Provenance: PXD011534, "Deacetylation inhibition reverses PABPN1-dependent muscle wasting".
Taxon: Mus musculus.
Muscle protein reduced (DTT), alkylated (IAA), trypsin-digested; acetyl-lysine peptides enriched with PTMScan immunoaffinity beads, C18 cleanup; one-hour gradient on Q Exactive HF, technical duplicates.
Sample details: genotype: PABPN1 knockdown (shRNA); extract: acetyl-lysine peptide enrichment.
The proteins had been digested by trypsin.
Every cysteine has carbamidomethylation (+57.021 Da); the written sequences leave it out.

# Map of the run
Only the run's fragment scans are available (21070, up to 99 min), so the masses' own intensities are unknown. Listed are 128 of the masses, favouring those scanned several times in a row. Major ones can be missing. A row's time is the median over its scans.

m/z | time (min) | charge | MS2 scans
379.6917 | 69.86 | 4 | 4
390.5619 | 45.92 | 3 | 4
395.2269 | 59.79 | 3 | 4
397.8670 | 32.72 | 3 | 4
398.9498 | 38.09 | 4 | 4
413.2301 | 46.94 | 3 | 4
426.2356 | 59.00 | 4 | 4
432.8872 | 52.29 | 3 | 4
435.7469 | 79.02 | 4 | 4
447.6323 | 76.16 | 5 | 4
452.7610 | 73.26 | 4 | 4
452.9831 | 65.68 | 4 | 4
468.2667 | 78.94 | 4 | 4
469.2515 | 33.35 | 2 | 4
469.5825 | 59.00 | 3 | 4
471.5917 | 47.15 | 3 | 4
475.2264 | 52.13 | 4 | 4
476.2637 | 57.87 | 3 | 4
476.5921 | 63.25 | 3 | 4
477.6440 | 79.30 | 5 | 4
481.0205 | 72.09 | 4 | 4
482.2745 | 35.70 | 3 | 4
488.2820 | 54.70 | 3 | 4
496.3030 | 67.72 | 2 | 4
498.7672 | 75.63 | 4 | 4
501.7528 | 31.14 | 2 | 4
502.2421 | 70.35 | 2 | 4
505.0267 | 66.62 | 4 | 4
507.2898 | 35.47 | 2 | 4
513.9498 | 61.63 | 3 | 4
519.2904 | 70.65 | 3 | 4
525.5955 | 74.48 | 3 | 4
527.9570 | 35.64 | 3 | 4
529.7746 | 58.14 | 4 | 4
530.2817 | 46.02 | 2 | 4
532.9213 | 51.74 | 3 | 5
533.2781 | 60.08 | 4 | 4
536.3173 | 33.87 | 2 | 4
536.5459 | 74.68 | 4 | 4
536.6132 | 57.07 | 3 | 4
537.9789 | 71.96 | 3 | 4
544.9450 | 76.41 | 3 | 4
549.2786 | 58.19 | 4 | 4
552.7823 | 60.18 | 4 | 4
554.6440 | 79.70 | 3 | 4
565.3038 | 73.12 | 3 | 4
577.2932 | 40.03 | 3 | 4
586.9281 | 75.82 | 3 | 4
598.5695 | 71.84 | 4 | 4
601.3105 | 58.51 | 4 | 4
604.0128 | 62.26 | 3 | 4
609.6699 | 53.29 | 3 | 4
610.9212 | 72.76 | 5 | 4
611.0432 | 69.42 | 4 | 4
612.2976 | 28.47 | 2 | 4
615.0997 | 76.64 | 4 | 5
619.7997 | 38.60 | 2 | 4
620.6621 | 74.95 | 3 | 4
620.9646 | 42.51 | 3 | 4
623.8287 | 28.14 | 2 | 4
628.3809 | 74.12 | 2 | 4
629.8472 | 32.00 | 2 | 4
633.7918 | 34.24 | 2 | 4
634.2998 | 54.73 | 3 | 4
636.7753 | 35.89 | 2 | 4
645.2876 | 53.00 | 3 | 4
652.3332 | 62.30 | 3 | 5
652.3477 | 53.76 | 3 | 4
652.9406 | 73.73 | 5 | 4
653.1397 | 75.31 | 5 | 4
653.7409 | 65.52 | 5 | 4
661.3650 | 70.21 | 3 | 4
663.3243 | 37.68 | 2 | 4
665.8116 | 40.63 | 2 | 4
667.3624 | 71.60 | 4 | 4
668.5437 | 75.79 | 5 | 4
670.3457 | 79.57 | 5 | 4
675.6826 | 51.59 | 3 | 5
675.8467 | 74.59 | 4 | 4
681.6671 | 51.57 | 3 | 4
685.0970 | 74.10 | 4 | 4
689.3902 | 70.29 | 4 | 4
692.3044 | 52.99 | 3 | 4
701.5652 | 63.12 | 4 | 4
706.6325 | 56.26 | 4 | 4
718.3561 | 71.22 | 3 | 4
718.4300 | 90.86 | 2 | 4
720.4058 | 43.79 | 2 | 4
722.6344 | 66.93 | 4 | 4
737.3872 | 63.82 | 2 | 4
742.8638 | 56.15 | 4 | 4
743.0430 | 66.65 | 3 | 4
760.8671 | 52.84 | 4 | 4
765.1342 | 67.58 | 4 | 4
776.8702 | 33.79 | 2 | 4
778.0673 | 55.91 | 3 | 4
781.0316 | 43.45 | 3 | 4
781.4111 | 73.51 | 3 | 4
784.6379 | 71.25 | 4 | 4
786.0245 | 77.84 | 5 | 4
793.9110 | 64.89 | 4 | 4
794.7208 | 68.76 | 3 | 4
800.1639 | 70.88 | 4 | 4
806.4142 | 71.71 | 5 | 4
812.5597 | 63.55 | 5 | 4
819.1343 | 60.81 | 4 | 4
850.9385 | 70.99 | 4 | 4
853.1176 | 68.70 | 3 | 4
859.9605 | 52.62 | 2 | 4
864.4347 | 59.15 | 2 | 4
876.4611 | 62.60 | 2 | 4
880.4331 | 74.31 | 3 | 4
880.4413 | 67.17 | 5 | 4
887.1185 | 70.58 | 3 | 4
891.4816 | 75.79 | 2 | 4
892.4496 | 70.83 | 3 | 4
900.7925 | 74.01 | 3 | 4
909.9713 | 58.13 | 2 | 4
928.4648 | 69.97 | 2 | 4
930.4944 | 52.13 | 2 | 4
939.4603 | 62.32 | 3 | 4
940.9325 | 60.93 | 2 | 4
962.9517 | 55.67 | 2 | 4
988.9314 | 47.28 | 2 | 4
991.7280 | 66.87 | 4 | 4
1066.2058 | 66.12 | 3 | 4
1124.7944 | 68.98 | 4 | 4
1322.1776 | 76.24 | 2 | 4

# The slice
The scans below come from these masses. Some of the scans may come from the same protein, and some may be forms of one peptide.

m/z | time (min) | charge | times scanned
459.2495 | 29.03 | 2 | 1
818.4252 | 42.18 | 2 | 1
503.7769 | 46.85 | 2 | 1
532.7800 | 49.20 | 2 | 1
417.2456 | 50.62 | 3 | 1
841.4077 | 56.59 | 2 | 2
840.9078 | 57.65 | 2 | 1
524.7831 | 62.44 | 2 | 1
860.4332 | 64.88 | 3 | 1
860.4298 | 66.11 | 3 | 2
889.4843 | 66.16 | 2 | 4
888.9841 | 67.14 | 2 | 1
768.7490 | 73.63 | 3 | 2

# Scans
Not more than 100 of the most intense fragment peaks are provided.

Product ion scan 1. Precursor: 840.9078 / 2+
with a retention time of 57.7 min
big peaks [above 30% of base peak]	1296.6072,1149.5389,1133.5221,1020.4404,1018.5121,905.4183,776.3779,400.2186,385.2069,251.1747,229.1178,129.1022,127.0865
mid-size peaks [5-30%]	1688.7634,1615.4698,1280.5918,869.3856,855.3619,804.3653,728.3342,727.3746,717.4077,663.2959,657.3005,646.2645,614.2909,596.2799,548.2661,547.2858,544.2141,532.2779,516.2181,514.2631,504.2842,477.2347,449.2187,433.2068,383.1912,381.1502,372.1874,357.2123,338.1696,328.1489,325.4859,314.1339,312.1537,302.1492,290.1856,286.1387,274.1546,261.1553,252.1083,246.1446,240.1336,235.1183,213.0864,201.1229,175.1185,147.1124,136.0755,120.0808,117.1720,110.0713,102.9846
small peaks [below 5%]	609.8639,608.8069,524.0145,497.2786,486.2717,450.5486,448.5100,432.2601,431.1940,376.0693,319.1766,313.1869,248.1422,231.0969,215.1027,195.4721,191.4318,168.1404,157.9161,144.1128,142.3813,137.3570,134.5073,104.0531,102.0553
Candidates, best first: {"VDK[Acetyl]FMIELDGTENK": 0.99}
Source protein: Beta-enolase (Eno3, P21550)
Peak identities: 1149.5389 = y10, 905.4183 = y8, 1018.5121 = b8, 385.2069 = b3, 129.1022 = y1-H2O, 776.3779 = y7, 1296.6072 = y11, 548.2661 = y5, 433.2068 = int(DK[Acetyl]F), 663.2959 = y6, 286.1387 = int(LDG), 147.1124 = y1, 120.0808 = imm(F), 261.1553 = y2, 449.2187 = int(K[Acetyl]FM), 504.2842 = a4, 532.2779 = b4, 357.2123 = a3, 646.2645 = y6-NH3, 372.1874 = y3-H2O, 514.2631 = b4-H2O, 215.1027 = b2, 102.0553 = imm(E), 104.0531 = imm(M)

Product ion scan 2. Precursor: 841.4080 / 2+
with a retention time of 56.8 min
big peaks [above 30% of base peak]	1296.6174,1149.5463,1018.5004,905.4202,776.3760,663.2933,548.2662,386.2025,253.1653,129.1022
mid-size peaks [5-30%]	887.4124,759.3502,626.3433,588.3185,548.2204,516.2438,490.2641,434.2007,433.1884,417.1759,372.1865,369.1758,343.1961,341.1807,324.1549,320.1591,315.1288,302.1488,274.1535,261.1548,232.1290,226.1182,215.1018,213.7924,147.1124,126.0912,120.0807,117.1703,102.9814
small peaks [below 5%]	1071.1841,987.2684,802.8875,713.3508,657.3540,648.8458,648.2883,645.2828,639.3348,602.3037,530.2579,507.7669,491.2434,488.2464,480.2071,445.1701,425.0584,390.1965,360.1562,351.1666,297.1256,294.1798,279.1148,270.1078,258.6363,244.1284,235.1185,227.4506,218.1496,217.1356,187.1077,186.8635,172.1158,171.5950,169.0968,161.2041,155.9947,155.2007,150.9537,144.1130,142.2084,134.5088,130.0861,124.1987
Candidates, best first: {"VDK[Acetyl]FMIELDGTENK at M+1": 0.99}
Source protein: Beta-enolase (Eno3, P21550)
Peak identities: 1149.5463 = y10, 1018.5004 = y9, 905.4202 = y8, 548.2662 = y5, 129.1022 = y1-H2O, 663.2933 = y6, 776.3760 = y7, 1296.6174 = y11, 120.0807 = imm(F), 261.1548 = y2, 147.1124 = y1, 126.0912 = imm(K(ac)-NH3), 215.1018 = b2, 887.4124 = y8-H2O, 759.3502 = y7-NH3, 372.1865 = y3-H2O, 244.1284 = y2-NH3, 390.1965 = y3, 279.1148 = int(FM), 530.2579 = y5-H2O, 645.2828 = y6-H2O, 130.0861 = y1-NH3, 491.2434 = y4, 187.1077 = a2

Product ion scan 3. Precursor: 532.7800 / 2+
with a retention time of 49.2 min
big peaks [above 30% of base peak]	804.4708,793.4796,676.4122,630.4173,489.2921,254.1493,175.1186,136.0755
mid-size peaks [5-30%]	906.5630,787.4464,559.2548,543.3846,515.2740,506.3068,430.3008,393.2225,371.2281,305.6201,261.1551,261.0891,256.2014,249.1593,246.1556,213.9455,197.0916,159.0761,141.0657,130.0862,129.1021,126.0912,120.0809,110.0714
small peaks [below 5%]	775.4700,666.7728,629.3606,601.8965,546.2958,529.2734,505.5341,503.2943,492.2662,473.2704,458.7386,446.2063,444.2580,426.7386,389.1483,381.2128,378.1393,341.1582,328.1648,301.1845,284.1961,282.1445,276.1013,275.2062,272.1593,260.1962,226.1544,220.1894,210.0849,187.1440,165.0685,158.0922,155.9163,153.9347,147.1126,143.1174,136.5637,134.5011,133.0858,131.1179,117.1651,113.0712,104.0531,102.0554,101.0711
Candidates, best first: {"[Acetyl]-AM[Oxidation]QK[Acetyl]IFAR": 0.99}
Source protein: Beta-enolase (Eno3, P21550)
Peak identities: 804.4708 = y6, 676.4122 = y5, 175.1186 = y1, 506.3068 = y4, 126.0912 = imm(K(ac)-NH3), 393.2225 = y3, 261.0891 = b2, 787.4464 = y6-NH3, 120.0809 = imm(F), 246.1556 = y2, 197.0916 = b2-CH4SO, 559.2548 = b4, 446.2063 = int(M[Oxidation]QK[Acetyl]), 158.0922 = y1-NH3, 104.0531 = imm(M), 143.1174 = imm(K(ac)), 389.1483 = b3, 101.0711 = imm(Q)

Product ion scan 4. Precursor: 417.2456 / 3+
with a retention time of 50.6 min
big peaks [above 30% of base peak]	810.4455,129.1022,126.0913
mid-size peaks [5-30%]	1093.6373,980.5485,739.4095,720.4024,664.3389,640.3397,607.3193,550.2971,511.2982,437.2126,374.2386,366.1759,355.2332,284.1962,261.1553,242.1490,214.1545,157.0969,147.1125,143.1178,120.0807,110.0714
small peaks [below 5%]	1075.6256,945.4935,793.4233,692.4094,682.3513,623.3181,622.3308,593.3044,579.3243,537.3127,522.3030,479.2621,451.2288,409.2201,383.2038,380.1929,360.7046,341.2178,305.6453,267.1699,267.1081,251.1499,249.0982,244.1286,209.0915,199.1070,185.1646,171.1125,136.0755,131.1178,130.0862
Candidates, best first: {"GVLK[Acetyl]AVEHINK": 0.99}
Source protein: Beta-enolase (Eno3, P21550)
Peak identities: 129.1022 = a2, 810.4455 = y7, 126.0913 = imm(K(ac)-NH3), 980.5485 = y8, 284.1962 = int(LK[Acetyl]), 739.4095 = y6, 640.3397 = y5, 1093.6373 = y9, 157.0969 = b2, 261.1553 = y2, 437.2126 = int(AVEH), 511.2982 = y4, 110.0714 = imm(H), 143.1178 = imm(K(ac)), 355.2332 = int(LK[Acetyl]A), 147.1125 = y1, 214.1545 = int(K[Acetyl]A-CO), 242.1490 = int(K[Acetyl]A), 374.2386 = y3, 366.1759 = int(VEH), 130.0862 = y1-NH3, 341.2178 = int(K[Acetyl]AV), 251.1499 = int(HI), 171.1125 = int(AV), 267.1081 = int(EH), 380.1929 = int(EHI), 622.3308 = y5-H2O, 793.4233 = y7-NH3, 244.1286 = y2-NH3, 1075.6256 = y9-H2O, 249.0982 = int(EH-H2O), 479.2621 = int(VEHI), 623.3181 = y5-NH3

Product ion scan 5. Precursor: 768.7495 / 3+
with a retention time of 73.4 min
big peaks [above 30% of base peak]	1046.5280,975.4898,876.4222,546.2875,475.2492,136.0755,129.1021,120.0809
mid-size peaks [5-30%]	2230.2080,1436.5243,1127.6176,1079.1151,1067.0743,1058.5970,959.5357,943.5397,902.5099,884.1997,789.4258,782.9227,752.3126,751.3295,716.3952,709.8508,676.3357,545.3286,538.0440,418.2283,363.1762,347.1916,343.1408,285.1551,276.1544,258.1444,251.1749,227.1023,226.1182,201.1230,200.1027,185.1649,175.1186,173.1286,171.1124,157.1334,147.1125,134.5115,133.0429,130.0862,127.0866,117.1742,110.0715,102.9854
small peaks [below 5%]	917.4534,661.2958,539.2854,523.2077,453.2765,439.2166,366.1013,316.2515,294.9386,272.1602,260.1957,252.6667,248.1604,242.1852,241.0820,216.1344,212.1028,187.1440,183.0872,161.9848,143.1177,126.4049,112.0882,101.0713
Candidates, best first: {"SKFGANAILGVSLAVCK[Acetyl]AGAAEK": 0.99}
Source protein: Beta-enolase (Eno3, P21550)
Peak identities: 129.1021 = y1-H2O, 876.4222 = y8, 975.4898 = y9, 1046.5280 = y10, 546.2875 = y6, 120.0809 = imm(F), 475.2492 = y5, 716.3952 = y7, 147.1125 = y1, 959.5357 = b10, 347.1916 = y3, 258.1444 = y2-H2O, 1127.6176 = b12-H2O, 130.0862 = y1-NH3, 1058.5970 = b11, 902.5099 = b9, 789.4258 = b8, 676.3357 = b7, 171.1124 = int(LG), 133.0429 = imm(C(cam)), 173.1286 = int(SL-CO), 200.1027 = int(AGA), 201.1230 = int(SL), 418.2283 = y4, 276.1544 = y2, 216.1344 = b2, 272.1602 = int(SLA), 143.1177 = imm(K(ac))

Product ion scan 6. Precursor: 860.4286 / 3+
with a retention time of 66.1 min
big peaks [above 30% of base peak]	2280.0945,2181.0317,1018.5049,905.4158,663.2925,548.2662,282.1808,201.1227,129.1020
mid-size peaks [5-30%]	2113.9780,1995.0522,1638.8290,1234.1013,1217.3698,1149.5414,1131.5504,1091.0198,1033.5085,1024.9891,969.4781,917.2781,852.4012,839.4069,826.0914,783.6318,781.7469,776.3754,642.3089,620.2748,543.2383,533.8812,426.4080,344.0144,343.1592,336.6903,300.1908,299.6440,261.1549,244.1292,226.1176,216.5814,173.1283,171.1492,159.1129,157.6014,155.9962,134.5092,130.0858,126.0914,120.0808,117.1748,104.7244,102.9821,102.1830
Relative to scan 1, this peptide measures about 898.46 Da heavier. Shared peaks include that scan's y2, y5, y6, y7, y8 and y10.
Candidates, best first: {"LSVVDQEK[Acetyl]VDKFMIELDGTENK": 0.65, "LSVVDQEKVDK[Acetyl]FMIELDGTENK": 0.25}
Localization is not certain.
Source protein: Beta-enolase (Eno3, P21550)
Peak identities (top candidate): 2280.0945 = y19, 2181.0317 = y18, 905.4158 = y8, 282.1808 = b3-H2O, 129.1020 = y1-H2O, 1018.5049 = y9, 548.2662 = y5, 201.1227 = b2, 663.2925 = y6, 173.1283 = a2, 1149.5414 = y10, 261.1549 = y2, 776.3754 = y7, 126.0914 = imm(K(ac)-NH3), 120.0808 = imm(F), 300.1908 = b3, 244.1292 = y2-NH3, 1024.9891 = y17-NH3^2, 543.2383 = int(DQEK[Acetyl]), 343.1592 = int(VDQ), 969.4781 = y16^2, 1033.5085 = y17^2, 1091.0198 = y18^2, 130.0858 = y1-NH3

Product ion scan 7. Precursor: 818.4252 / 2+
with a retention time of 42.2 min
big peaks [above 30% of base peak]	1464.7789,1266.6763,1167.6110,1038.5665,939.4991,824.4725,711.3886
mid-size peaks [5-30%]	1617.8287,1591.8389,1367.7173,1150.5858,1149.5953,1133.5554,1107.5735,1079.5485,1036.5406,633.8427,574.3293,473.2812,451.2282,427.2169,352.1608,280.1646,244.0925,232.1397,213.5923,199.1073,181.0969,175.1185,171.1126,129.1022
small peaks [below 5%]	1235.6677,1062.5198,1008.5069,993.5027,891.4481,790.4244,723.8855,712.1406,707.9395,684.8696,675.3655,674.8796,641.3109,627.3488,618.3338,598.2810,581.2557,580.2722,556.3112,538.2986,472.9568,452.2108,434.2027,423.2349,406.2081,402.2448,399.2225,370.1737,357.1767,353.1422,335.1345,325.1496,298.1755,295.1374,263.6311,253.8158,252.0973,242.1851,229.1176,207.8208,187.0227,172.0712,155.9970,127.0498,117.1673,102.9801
Candidates, best first: {"GNPTVEVDLHTAK[Acetyl]GR": 0.99}
Source protein: Beta-enolase (Eno3, P21550)
Peak identities: 1167.6110 = y10, 1464.7789 = y13, 939.4991 = y8, 1038.5665 = y9, 824.4725 = y7, 711.3886 = y6, 1266.6763 = y11, 352.1608 = b4-H2O, 1150.5858 = y10-NH3, 574.3293 = y5, 181.0969 = int(PT-H2O), 1367.7173 = y12, 1149.5953 = y10-H2O, 199.1073 = int(PT), 451.2282 = b5-H2O, 427.2169 = int(PTVE), 280.1646 = int(PTV-H2O), 633.8427 = y11^2, 232.1397 = y2, 473.2812 = y4, 175.1185 = y1, 171.1126 = int(PT-CO), 723.8855 = y13-H2O^2, 1062.5198 = b10, 641.3109 = int(PTVEVD), 402.2448 = y3, 452.2108 = b5-NH3, 172.0712 = b2, 598.2810 = b6, 581.2557 = b6-NH3, 353.1422 = b4-NH3, 229.1176 = int(VE), 423.2349 = int(LHTA), 675.3655 = y12-H2O^2, 298.1755 = int(PTV), 252.0973 = b3-NH3, 370.1737 = b4, 580.2722 = b6-H2O

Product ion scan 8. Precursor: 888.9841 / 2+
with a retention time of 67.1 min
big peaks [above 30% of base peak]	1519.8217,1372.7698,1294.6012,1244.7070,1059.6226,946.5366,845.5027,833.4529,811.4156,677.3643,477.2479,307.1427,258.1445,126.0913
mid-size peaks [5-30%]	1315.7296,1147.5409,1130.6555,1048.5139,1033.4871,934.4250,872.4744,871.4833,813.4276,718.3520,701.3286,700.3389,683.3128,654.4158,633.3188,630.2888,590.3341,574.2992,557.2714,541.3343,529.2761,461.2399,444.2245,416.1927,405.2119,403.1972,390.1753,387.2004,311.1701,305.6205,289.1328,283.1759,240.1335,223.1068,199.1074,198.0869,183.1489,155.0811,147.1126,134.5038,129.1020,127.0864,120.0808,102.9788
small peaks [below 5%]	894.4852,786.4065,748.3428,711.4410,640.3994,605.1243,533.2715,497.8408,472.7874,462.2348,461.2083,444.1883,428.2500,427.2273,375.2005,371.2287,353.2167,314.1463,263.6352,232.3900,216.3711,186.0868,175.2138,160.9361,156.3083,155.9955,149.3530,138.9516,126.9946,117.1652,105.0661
Candidates, best first: {"SK[Acetyl]FGANAILGVSLAVCK": 0.99}
Source protein: Beta-enolase (Eno3, P21550) (or a close relative)
Peak identities: 946.5366 = y9, 126.0913 = imm(K(ac)-NH3), 833.4529 = y8, 258.1445 = b2, 677.3643 = y6, 307.1427 = y2, 1059.6226 = y10, 1372.7698 = y14, 1244.7070 = y12, 1519.8217 = y15, 477.2479 = y4, 1130.6555 = y11, 405.2119 = b3, 718.3520 = b7, 129.1020 = y1-H2O, 590.3341 = y5, 240.1335 = b2-H2O, 700.3389 = b7-H2O, 701.3286 = b7-NH3, 630.2888 = b6-NH3, 120.0808 = imm(F), 1315.7296 = y13, 444.2245 = b4-H2O, 147.1126 = y1, 390.1753 = int(FGAN), 289.1328 = y2-H2O, 387.2004 = b3-H2O, 813.4276 = b8-H2O, 371.2287 = int(VSLA), 533.2715 = b5, 314.1463 = int(GANA), 375.2005 = int(K[Acetyl]FG), 186.0868 = int(AN), 462.2348 = b4

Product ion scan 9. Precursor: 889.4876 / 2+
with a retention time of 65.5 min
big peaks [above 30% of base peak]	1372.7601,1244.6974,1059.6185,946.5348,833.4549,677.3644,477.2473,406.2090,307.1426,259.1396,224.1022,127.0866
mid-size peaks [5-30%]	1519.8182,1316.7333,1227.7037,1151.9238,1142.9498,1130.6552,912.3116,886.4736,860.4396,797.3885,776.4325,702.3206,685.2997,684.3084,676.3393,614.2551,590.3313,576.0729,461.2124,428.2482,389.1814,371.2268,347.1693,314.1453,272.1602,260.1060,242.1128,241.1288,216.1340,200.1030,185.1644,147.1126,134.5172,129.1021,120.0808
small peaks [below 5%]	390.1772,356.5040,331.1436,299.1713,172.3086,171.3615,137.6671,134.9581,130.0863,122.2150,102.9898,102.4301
Candidates, best first: {"SK[Acetyl]FGANAILGVSLAVCK at M+1": 0.99}
Source protein: Beta-enolase (Eno3, P21550) (or a close relative)
Peak identities: 946.5348 = y9, 833.4549 = y8, 1059.6185 = y10, 677.3644 = y6, 307.1426 = y2, 406.2090 = y3, 1244.6974 = y12, 477.2473 = y4, 1372.7601 = y14, 389.1814 = y3-NH3, 120.0808 = imm(F), 1130.6552 = y11, 590.3313 = y5, 129.1021 = y1-H2O, 1519.8182 = y15, 776.4325 = y7, 314.1453 = int(GANA), 371.2268 = int(VSLA), 260.1060 = int(VC), 147.1126 = y1, 272.1602 = int(SLA), 299.1713 = int(NAI), 331.1436 = int(AVC), 130.0863 = y1-NH3, 390.1772 = int(FGAN)

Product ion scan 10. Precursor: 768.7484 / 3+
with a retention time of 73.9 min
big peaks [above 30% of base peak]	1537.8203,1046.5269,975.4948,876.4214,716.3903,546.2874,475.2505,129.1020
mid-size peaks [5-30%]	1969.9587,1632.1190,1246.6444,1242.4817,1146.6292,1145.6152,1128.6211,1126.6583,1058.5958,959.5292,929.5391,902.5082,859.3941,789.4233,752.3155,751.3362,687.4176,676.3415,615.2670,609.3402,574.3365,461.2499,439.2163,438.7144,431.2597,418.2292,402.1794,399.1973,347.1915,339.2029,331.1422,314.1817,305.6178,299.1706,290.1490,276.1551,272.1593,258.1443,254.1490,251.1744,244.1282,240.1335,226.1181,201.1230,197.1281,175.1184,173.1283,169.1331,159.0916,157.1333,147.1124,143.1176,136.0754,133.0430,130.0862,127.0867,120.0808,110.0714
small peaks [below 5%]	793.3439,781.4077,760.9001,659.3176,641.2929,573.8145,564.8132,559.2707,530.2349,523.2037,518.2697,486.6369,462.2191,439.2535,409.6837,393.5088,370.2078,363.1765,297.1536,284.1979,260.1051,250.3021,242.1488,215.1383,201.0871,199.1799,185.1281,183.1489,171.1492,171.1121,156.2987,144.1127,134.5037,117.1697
Same precursor as scan 5 and at about the same time. Shared peaks include scan 5's y3, y4, y5, y6, y7, y8, y9 and y10.
Candidates, best first: {"SKFGANAILGVSLAVCK[Acetyl]AGAAEK": 0.99}
Source protein: Beta-enolase (Eno3, P21550)
Peak identities: 876.4214 = y8, 975.4948 = y9, 129.1020 = y1-H2O, 1046.5269 = y10, 546.2874 = y6, 475.2505 = y5, 716.3903 = y7, 120.0808 = imm(F), 789.4233 = b8, 147.1124 = y1, 258.1443 = y2-H2O, 347.1915 = y3, 130.0862 = y1-NH3, 959.5292 = b10, 173.1283 = int(SL-CO), 133.0430 = imm(C(cam)), 676.3415 = b7, 201.1230 = int(SL), 418.2292 = y4, 143.1176 = imm(K(ac)), 226.1181 = int(GVS-H2O), 438.7144 = y8^2, 1058.5958 = b11, 902.5082 = b9, 1246.6444 = y12, 402.1794 = int(CK[Acetyl]A), 276.1551 = y2, 157.1333 = int(AI-CO), 244.1282 = int(GVS), 272.1593 = int(SLA), 331.1422 = int(CK[Acetyl]), 254.1490 = int(SLA-H2O), 299.1706 = int(NAI), 859.3941 = y8-NH3, 284.1979 = int(ILG), 185.1281 = int(AI), 171.1121 = int(LG), 659.3176 = b7-NH3, 260.1051 = int(VC), 370.2078 = int(ANAI), 242.1488 = int(K[Acetyl]A), 201.0871 = int(AE)

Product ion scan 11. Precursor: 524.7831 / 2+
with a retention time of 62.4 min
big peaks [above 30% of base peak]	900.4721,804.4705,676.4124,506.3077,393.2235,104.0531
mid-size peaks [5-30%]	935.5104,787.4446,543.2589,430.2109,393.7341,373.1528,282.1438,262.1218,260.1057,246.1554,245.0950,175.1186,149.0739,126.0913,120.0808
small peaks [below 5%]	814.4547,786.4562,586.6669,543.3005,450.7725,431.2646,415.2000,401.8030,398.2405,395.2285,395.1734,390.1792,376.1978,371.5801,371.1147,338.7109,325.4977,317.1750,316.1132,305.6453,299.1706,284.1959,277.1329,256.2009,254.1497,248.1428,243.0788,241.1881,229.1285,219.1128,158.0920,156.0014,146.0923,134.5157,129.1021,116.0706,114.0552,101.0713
Against scan 3, this peptide measures about 15.99 Da lighter. Recurring here: that scan's y1, y2, y3, y4, y5 and y6. Shifted by that mass: that scan's b2 to 245.0950, b3 to 373.1528, b4 to 543.2589.
Candidates, best first: {"[Acetyl]-AMQK[Acetyl]IFAR": 0.99}
Source protein: Beta-enolase (Eno3, P21550)
Peak identities: 676.4124 = y5, 506.3077 = y4, 804.4705 = y6, 104.0531 = imm(M), 393.2235 = y3, 175.1186 = y1, 260.1057 = int(MQ), 246.1554 = y2, 126.0913 = imm(K(ac)-NH3), 787.4446 = y6-NH3, 543.2589 = b4, 935.5104 = y7, 430.2109 = int(MQK[Acetyl]), 245.0950 = b2, 373.1528 = b3, 120.0808 = imm(F), 101.0713 = imm(Q), 376.1978 = y3-NH3, 299.1706 = int(QK[Acetyl]), 284.1959 = int(K[Acetyl]I), 256.2009 = int(K[Acetyl]I-CO), 431.2646 = int(K[Acetyl]IF), 158.0920 = y1-NH3, 338.7109 = y5^2, 114.0552 = b1, 219.1128 = int(FA), 229.1285 = y2-NH3

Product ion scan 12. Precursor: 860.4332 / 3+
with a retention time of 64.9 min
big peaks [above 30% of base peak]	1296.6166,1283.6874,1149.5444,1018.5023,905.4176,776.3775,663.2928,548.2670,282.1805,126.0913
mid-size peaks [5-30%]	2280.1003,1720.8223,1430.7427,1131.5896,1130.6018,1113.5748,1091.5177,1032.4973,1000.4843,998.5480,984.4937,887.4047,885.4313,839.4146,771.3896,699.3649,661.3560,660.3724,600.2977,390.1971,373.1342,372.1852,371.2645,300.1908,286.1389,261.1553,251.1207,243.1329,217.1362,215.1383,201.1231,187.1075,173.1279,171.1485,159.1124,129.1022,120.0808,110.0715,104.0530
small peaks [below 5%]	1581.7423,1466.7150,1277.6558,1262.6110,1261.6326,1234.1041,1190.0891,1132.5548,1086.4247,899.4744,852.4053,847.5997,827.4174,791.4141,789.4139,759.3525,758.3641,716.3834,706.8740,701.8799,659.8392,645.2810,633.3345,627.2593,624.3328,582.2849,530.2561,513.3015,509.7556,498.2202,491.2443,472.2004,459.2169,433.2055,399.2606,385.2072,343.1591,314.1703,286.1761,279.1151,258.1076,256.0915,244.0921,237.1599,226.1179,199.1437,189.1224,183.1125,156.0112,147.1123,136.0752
Against scan 1, the neutral mass is about 898.48 Da heavier. The peaks in common include scan 1's y1, y2, y5, y6, y7, y8, y10 and y11. Moved by the same mass: scan 1's b2 to 1113.5748 (b10 here), b3 to 1283.6874 (b11 here), b4 to 1430.7427 (b12 here).
Candidates, best first: {"LSVVDQEKVDK[Acetyl]FMIELDGTENK": 0.99}
Source protein: Beta-enolase (Eno3, P21550)
Peak identities: 1018.5023 = y9, 905.4176 = y8, 282.1805 = b3-H2O, 776.3775 = y7, 663.2928 = y6, 1149.5444 = y10, 548.2670 = y5, 1283.6874 = b11, 126.0913 = imm(K(ac)-NH3), 1296.6166 = y11, 120.0808 = imm(F), 201.1231 = b2, 129.1022 = y1-H2O, 261.1553 = y2, 2280.1003 = y19, 887.4047 = y8-H2O, 173.1279 = a2, 300.1908 = b3, 771.3896 = b7, 243.1329 = int(IE), 1113.5748 = b10, 371.2645 = a4, 998.5480 = b9, 286.1389 = int(DK[Acetyl]), 1430.7427 = b12, 372.1852 = y3-H2O, 171.1485 = int(VV-CO), 251.1207 = int(FM-CO), 373.1342 = int(DQE), 159.1124 = int(SV-CO), 1000.4843 = y9-H2O, 390.1971 = y3, 104.0530 = imm(M), 215.1383 = int(IE-CO), 187.1075 = int(SV), 513.3015 = int(KVDK[Acetyl]), 645.2810 = y6-H2O, 758.3641 = y7-H2O, 633.3345 = b11-H2O^2, 147.1123 = y1, 183.1125 = b2-H2O, 706.8740 = b12-H2O^2, 491.2443 = y4, 199.1437 = int(VV), 1581.7423 = y13, 759.3525 = y7-NH3, 1190.0891 = y20^2, 624.3328 = b6-H2O, 385.2072 = int(VDK[Acetyl]), 530.2561 = y5-H2O, 472.2004 = int(VDQE), 279.1151 = int(FM), 343.1591 = int(VDQ), 1466.7150 = y12, 899.4744 = b8, 244.0921 = int(DQ), 314.1703 = int(VVD), 399.2606 = b4, 509.7556 = y9^2, 433.2055 = int(DK[Acetyl]F), 286.1761 = int(SVV), 258.1076 = int(QE)

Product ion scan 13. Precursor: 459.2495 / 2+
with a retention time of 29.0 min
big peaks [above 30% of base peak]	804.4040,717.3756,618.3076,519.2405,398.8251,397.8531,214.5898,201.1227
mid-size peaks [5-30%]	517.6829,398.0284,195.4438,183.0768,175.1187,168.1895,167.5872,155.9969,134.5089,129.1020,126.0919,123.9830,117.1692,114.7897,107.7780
Candidates, best first: {"LSVVDQEK": 0.90}
Source protein: Beta-enolase (Eno3, P21550)
Peak identities: 618.3076 = y5, 717.3756 = y6, 804.4040 = y7, 201.1227 = b2, 519.2405 = y4, 129.1020 = y1-H2O

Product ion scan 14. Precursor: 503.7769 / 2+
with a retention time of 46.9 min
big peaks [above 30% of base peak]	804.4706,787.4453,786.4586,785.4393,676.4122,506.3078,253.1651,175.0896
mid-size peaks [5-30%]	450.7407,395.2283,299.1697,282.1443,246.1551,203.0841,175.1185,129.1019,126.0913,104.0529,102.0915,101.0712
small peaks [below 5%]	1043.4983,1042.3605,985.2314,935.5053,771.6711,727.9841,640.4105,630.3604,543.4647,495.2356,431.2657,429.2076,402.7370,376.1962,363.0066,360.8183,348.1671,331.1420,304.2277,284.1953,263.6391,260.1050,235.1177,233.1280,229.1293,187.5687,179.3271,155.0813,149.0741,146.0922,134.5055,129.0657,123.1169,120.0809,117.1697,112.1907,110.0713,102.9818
Relative to scan 11, this peptide measures about 42.01 Da lighter. The peaks in common include that scan's y1, y2, y4, y5, y6 and y7. Shifted by that mass: scan 11's b2 to 203.0841, b3 to 331.1420.
Candidates, best first: {"AMQK[Acetyl]IFAR": 0.99}
Source protein: Beta-enolase (Eno3, P21550)
Peak identities: 804.4706 = y6, 676.4122 = y5, 506.3078 = y4, 175.0896 = a2, 787.4453 = y6-NH3, 126.0913 = imm(K(ac)-NH3), 175.1185 = y1, 246.1551 = y2, 101.0712 = imm(Q), 299.1697 = int(QK[Acetyl]), 104.0529 = imm(M), 203.0841 = b2, 376.1962 = y3-NH3, 331.1420 = b3, 260.1050 = int(MQ), 120.0809 = imm(F), 935.5053 = y7, 402.7370 = y6^2, 284.1953 = int(K[Acetyl]I), 431.2657 = int(K[Acetyl]IF), 229.1293 = y2-NH3

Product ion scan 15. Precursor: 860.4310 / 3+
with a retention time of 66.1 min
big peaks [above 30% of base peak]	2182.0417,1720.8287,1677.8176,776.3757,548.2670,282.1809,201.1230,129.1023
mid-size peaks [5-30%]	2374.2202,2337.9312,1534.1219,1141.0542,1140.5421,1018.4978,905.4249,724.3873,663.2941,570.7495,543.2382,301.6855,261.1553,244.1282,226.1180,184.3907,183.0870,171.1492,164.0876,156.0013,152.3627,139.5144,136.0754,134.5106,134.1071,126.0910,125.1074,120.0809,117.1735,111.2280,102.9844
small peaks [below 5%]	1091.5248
The same precursor as scan 12. A modification may sit on another residue here, which would move the fragments between the two sites. Recurring here: that scan's b2, y2, y5, y6, y7, y8 and y9.
Candidates, best first: {"LSVVDQEK[Acetyl]VDKFMIELDGTENK": 0.60, "LSVVDQEKVDK[Acetyl]FMIELDGTENK": 0.25}
Localization is not certain.
Source protein: Beta-enolase (Eno3, P21550)
Peak identities (top candidate): 282.1809 = b3-H2O, 129.1023 = y1-H2O, 548.2670 = y5, 776.3757 = y7, 201.1230 = b2, 905.4249 = y8, 1018.4978 = y9, 663.2941 = y6, 120.0809 = imm(F), 261.1553 = y2, 126.0910 = imm(K(ac)-NH3), 543.2382 = int(DQEK[Acetyl]), 244.1282 = y2-NH3

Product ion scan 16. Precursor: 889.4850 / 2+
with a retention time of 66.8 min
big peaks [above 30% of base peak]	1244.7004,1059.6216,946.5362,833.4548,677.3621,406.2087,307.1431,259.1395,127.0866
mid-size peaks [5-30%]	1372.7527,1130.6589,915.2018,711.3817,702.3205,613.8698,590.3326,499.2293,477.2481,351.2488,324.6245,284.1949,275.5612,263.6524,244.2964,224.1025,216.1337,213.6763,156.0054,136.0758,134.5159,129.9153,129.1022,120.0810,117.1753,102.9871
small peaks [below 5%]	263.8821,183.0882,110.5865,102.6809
Compared with scan 8, this peptide measures about 1.00 Da heavier. Shared peaks include that scan's y4, y5, y6, y8, y9, y10, y11 and y12. Shifted by that mass: scan 8's b2 to 259.1395, b3 to 406.2087.
Candidates, best first: {"SK[Carbamyl]FGANAILGVSLAVCK": 0.90}
Source protein: Beta-enolase (Eno3, P21550) (or a close relative)
Peak identities: 946.5362 = y9, 833.4548 = y8, 1059.6216 = y10, 307.1431 = y2, 259.1395 = b2, 406.2087 = b3, 677.3621 = y6, 1244.7004 = y12, 120.0810 = imm(F), 1372.7527 = b14, 477.2481 = y4, 1130.6589 = y11, 702.3205 = b7-NH3, 129.1022 = y1-H2O, 590.3326 = y5, 284.1949 = int(ILG)

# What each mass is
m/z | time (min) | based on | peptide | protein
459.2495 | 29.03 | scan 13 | LSVVDQEK | Eno3
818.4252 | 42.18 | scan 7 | GNPTVEVDLHTAK[Acetyl]GR | Eno3
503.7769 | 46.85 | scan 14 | AMQK[Acetyl]IFAR | Eno3
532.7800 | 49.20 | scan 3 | [Acetyl]-AM[Oxidation]QK[Acetyl]IFAR | Eno3
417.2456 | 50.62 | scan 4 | GVLK[Acetyl]AVEHINK | Eno3
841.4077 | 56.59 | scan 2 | VDK[Acetyl]FMIELDGTENK at M+1 | Eno3
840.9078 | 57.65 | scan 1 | VDK[Acetyl]FMIELDGTENK | Eno3
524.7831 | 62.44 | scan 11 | [Acetyl]-AMQK[Acetyl]IFAR | Eno3
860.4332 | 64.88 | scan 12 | LSVVDQEKVDK[Acetyl]FMIELDGTENK | Eno3
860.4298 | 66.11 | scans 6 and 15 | LSVVDQEK[Acetyl]VDKFMIELDGTENK (site uncertain) | Eno3
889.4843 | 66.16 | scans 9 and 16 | SK[Acetyl]FGANAILGVSLAVCK at M+1 | Eno3 (or a close relative)
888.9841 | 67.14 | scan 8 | SK[Acetyl]FGANAILGVSLAVCK | Eno3 (or a close relative)
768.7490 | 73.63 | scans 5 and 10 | SKFGANAILGVSLAVCK[Acetyl]AGAAEK | Eno3

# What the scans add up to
- Scans 1, 2, 3, 4, 5, 6, 7, 8, 9, 10, 11, 12, 13, 14, 15 and 16: 8 peptides of Beta-enolase (Eno3, P21550). These scans cover residues 2-9, 16-30, 61-71 and 82-126 of its 434 residues. 1 of the peptides could also come from a close relative.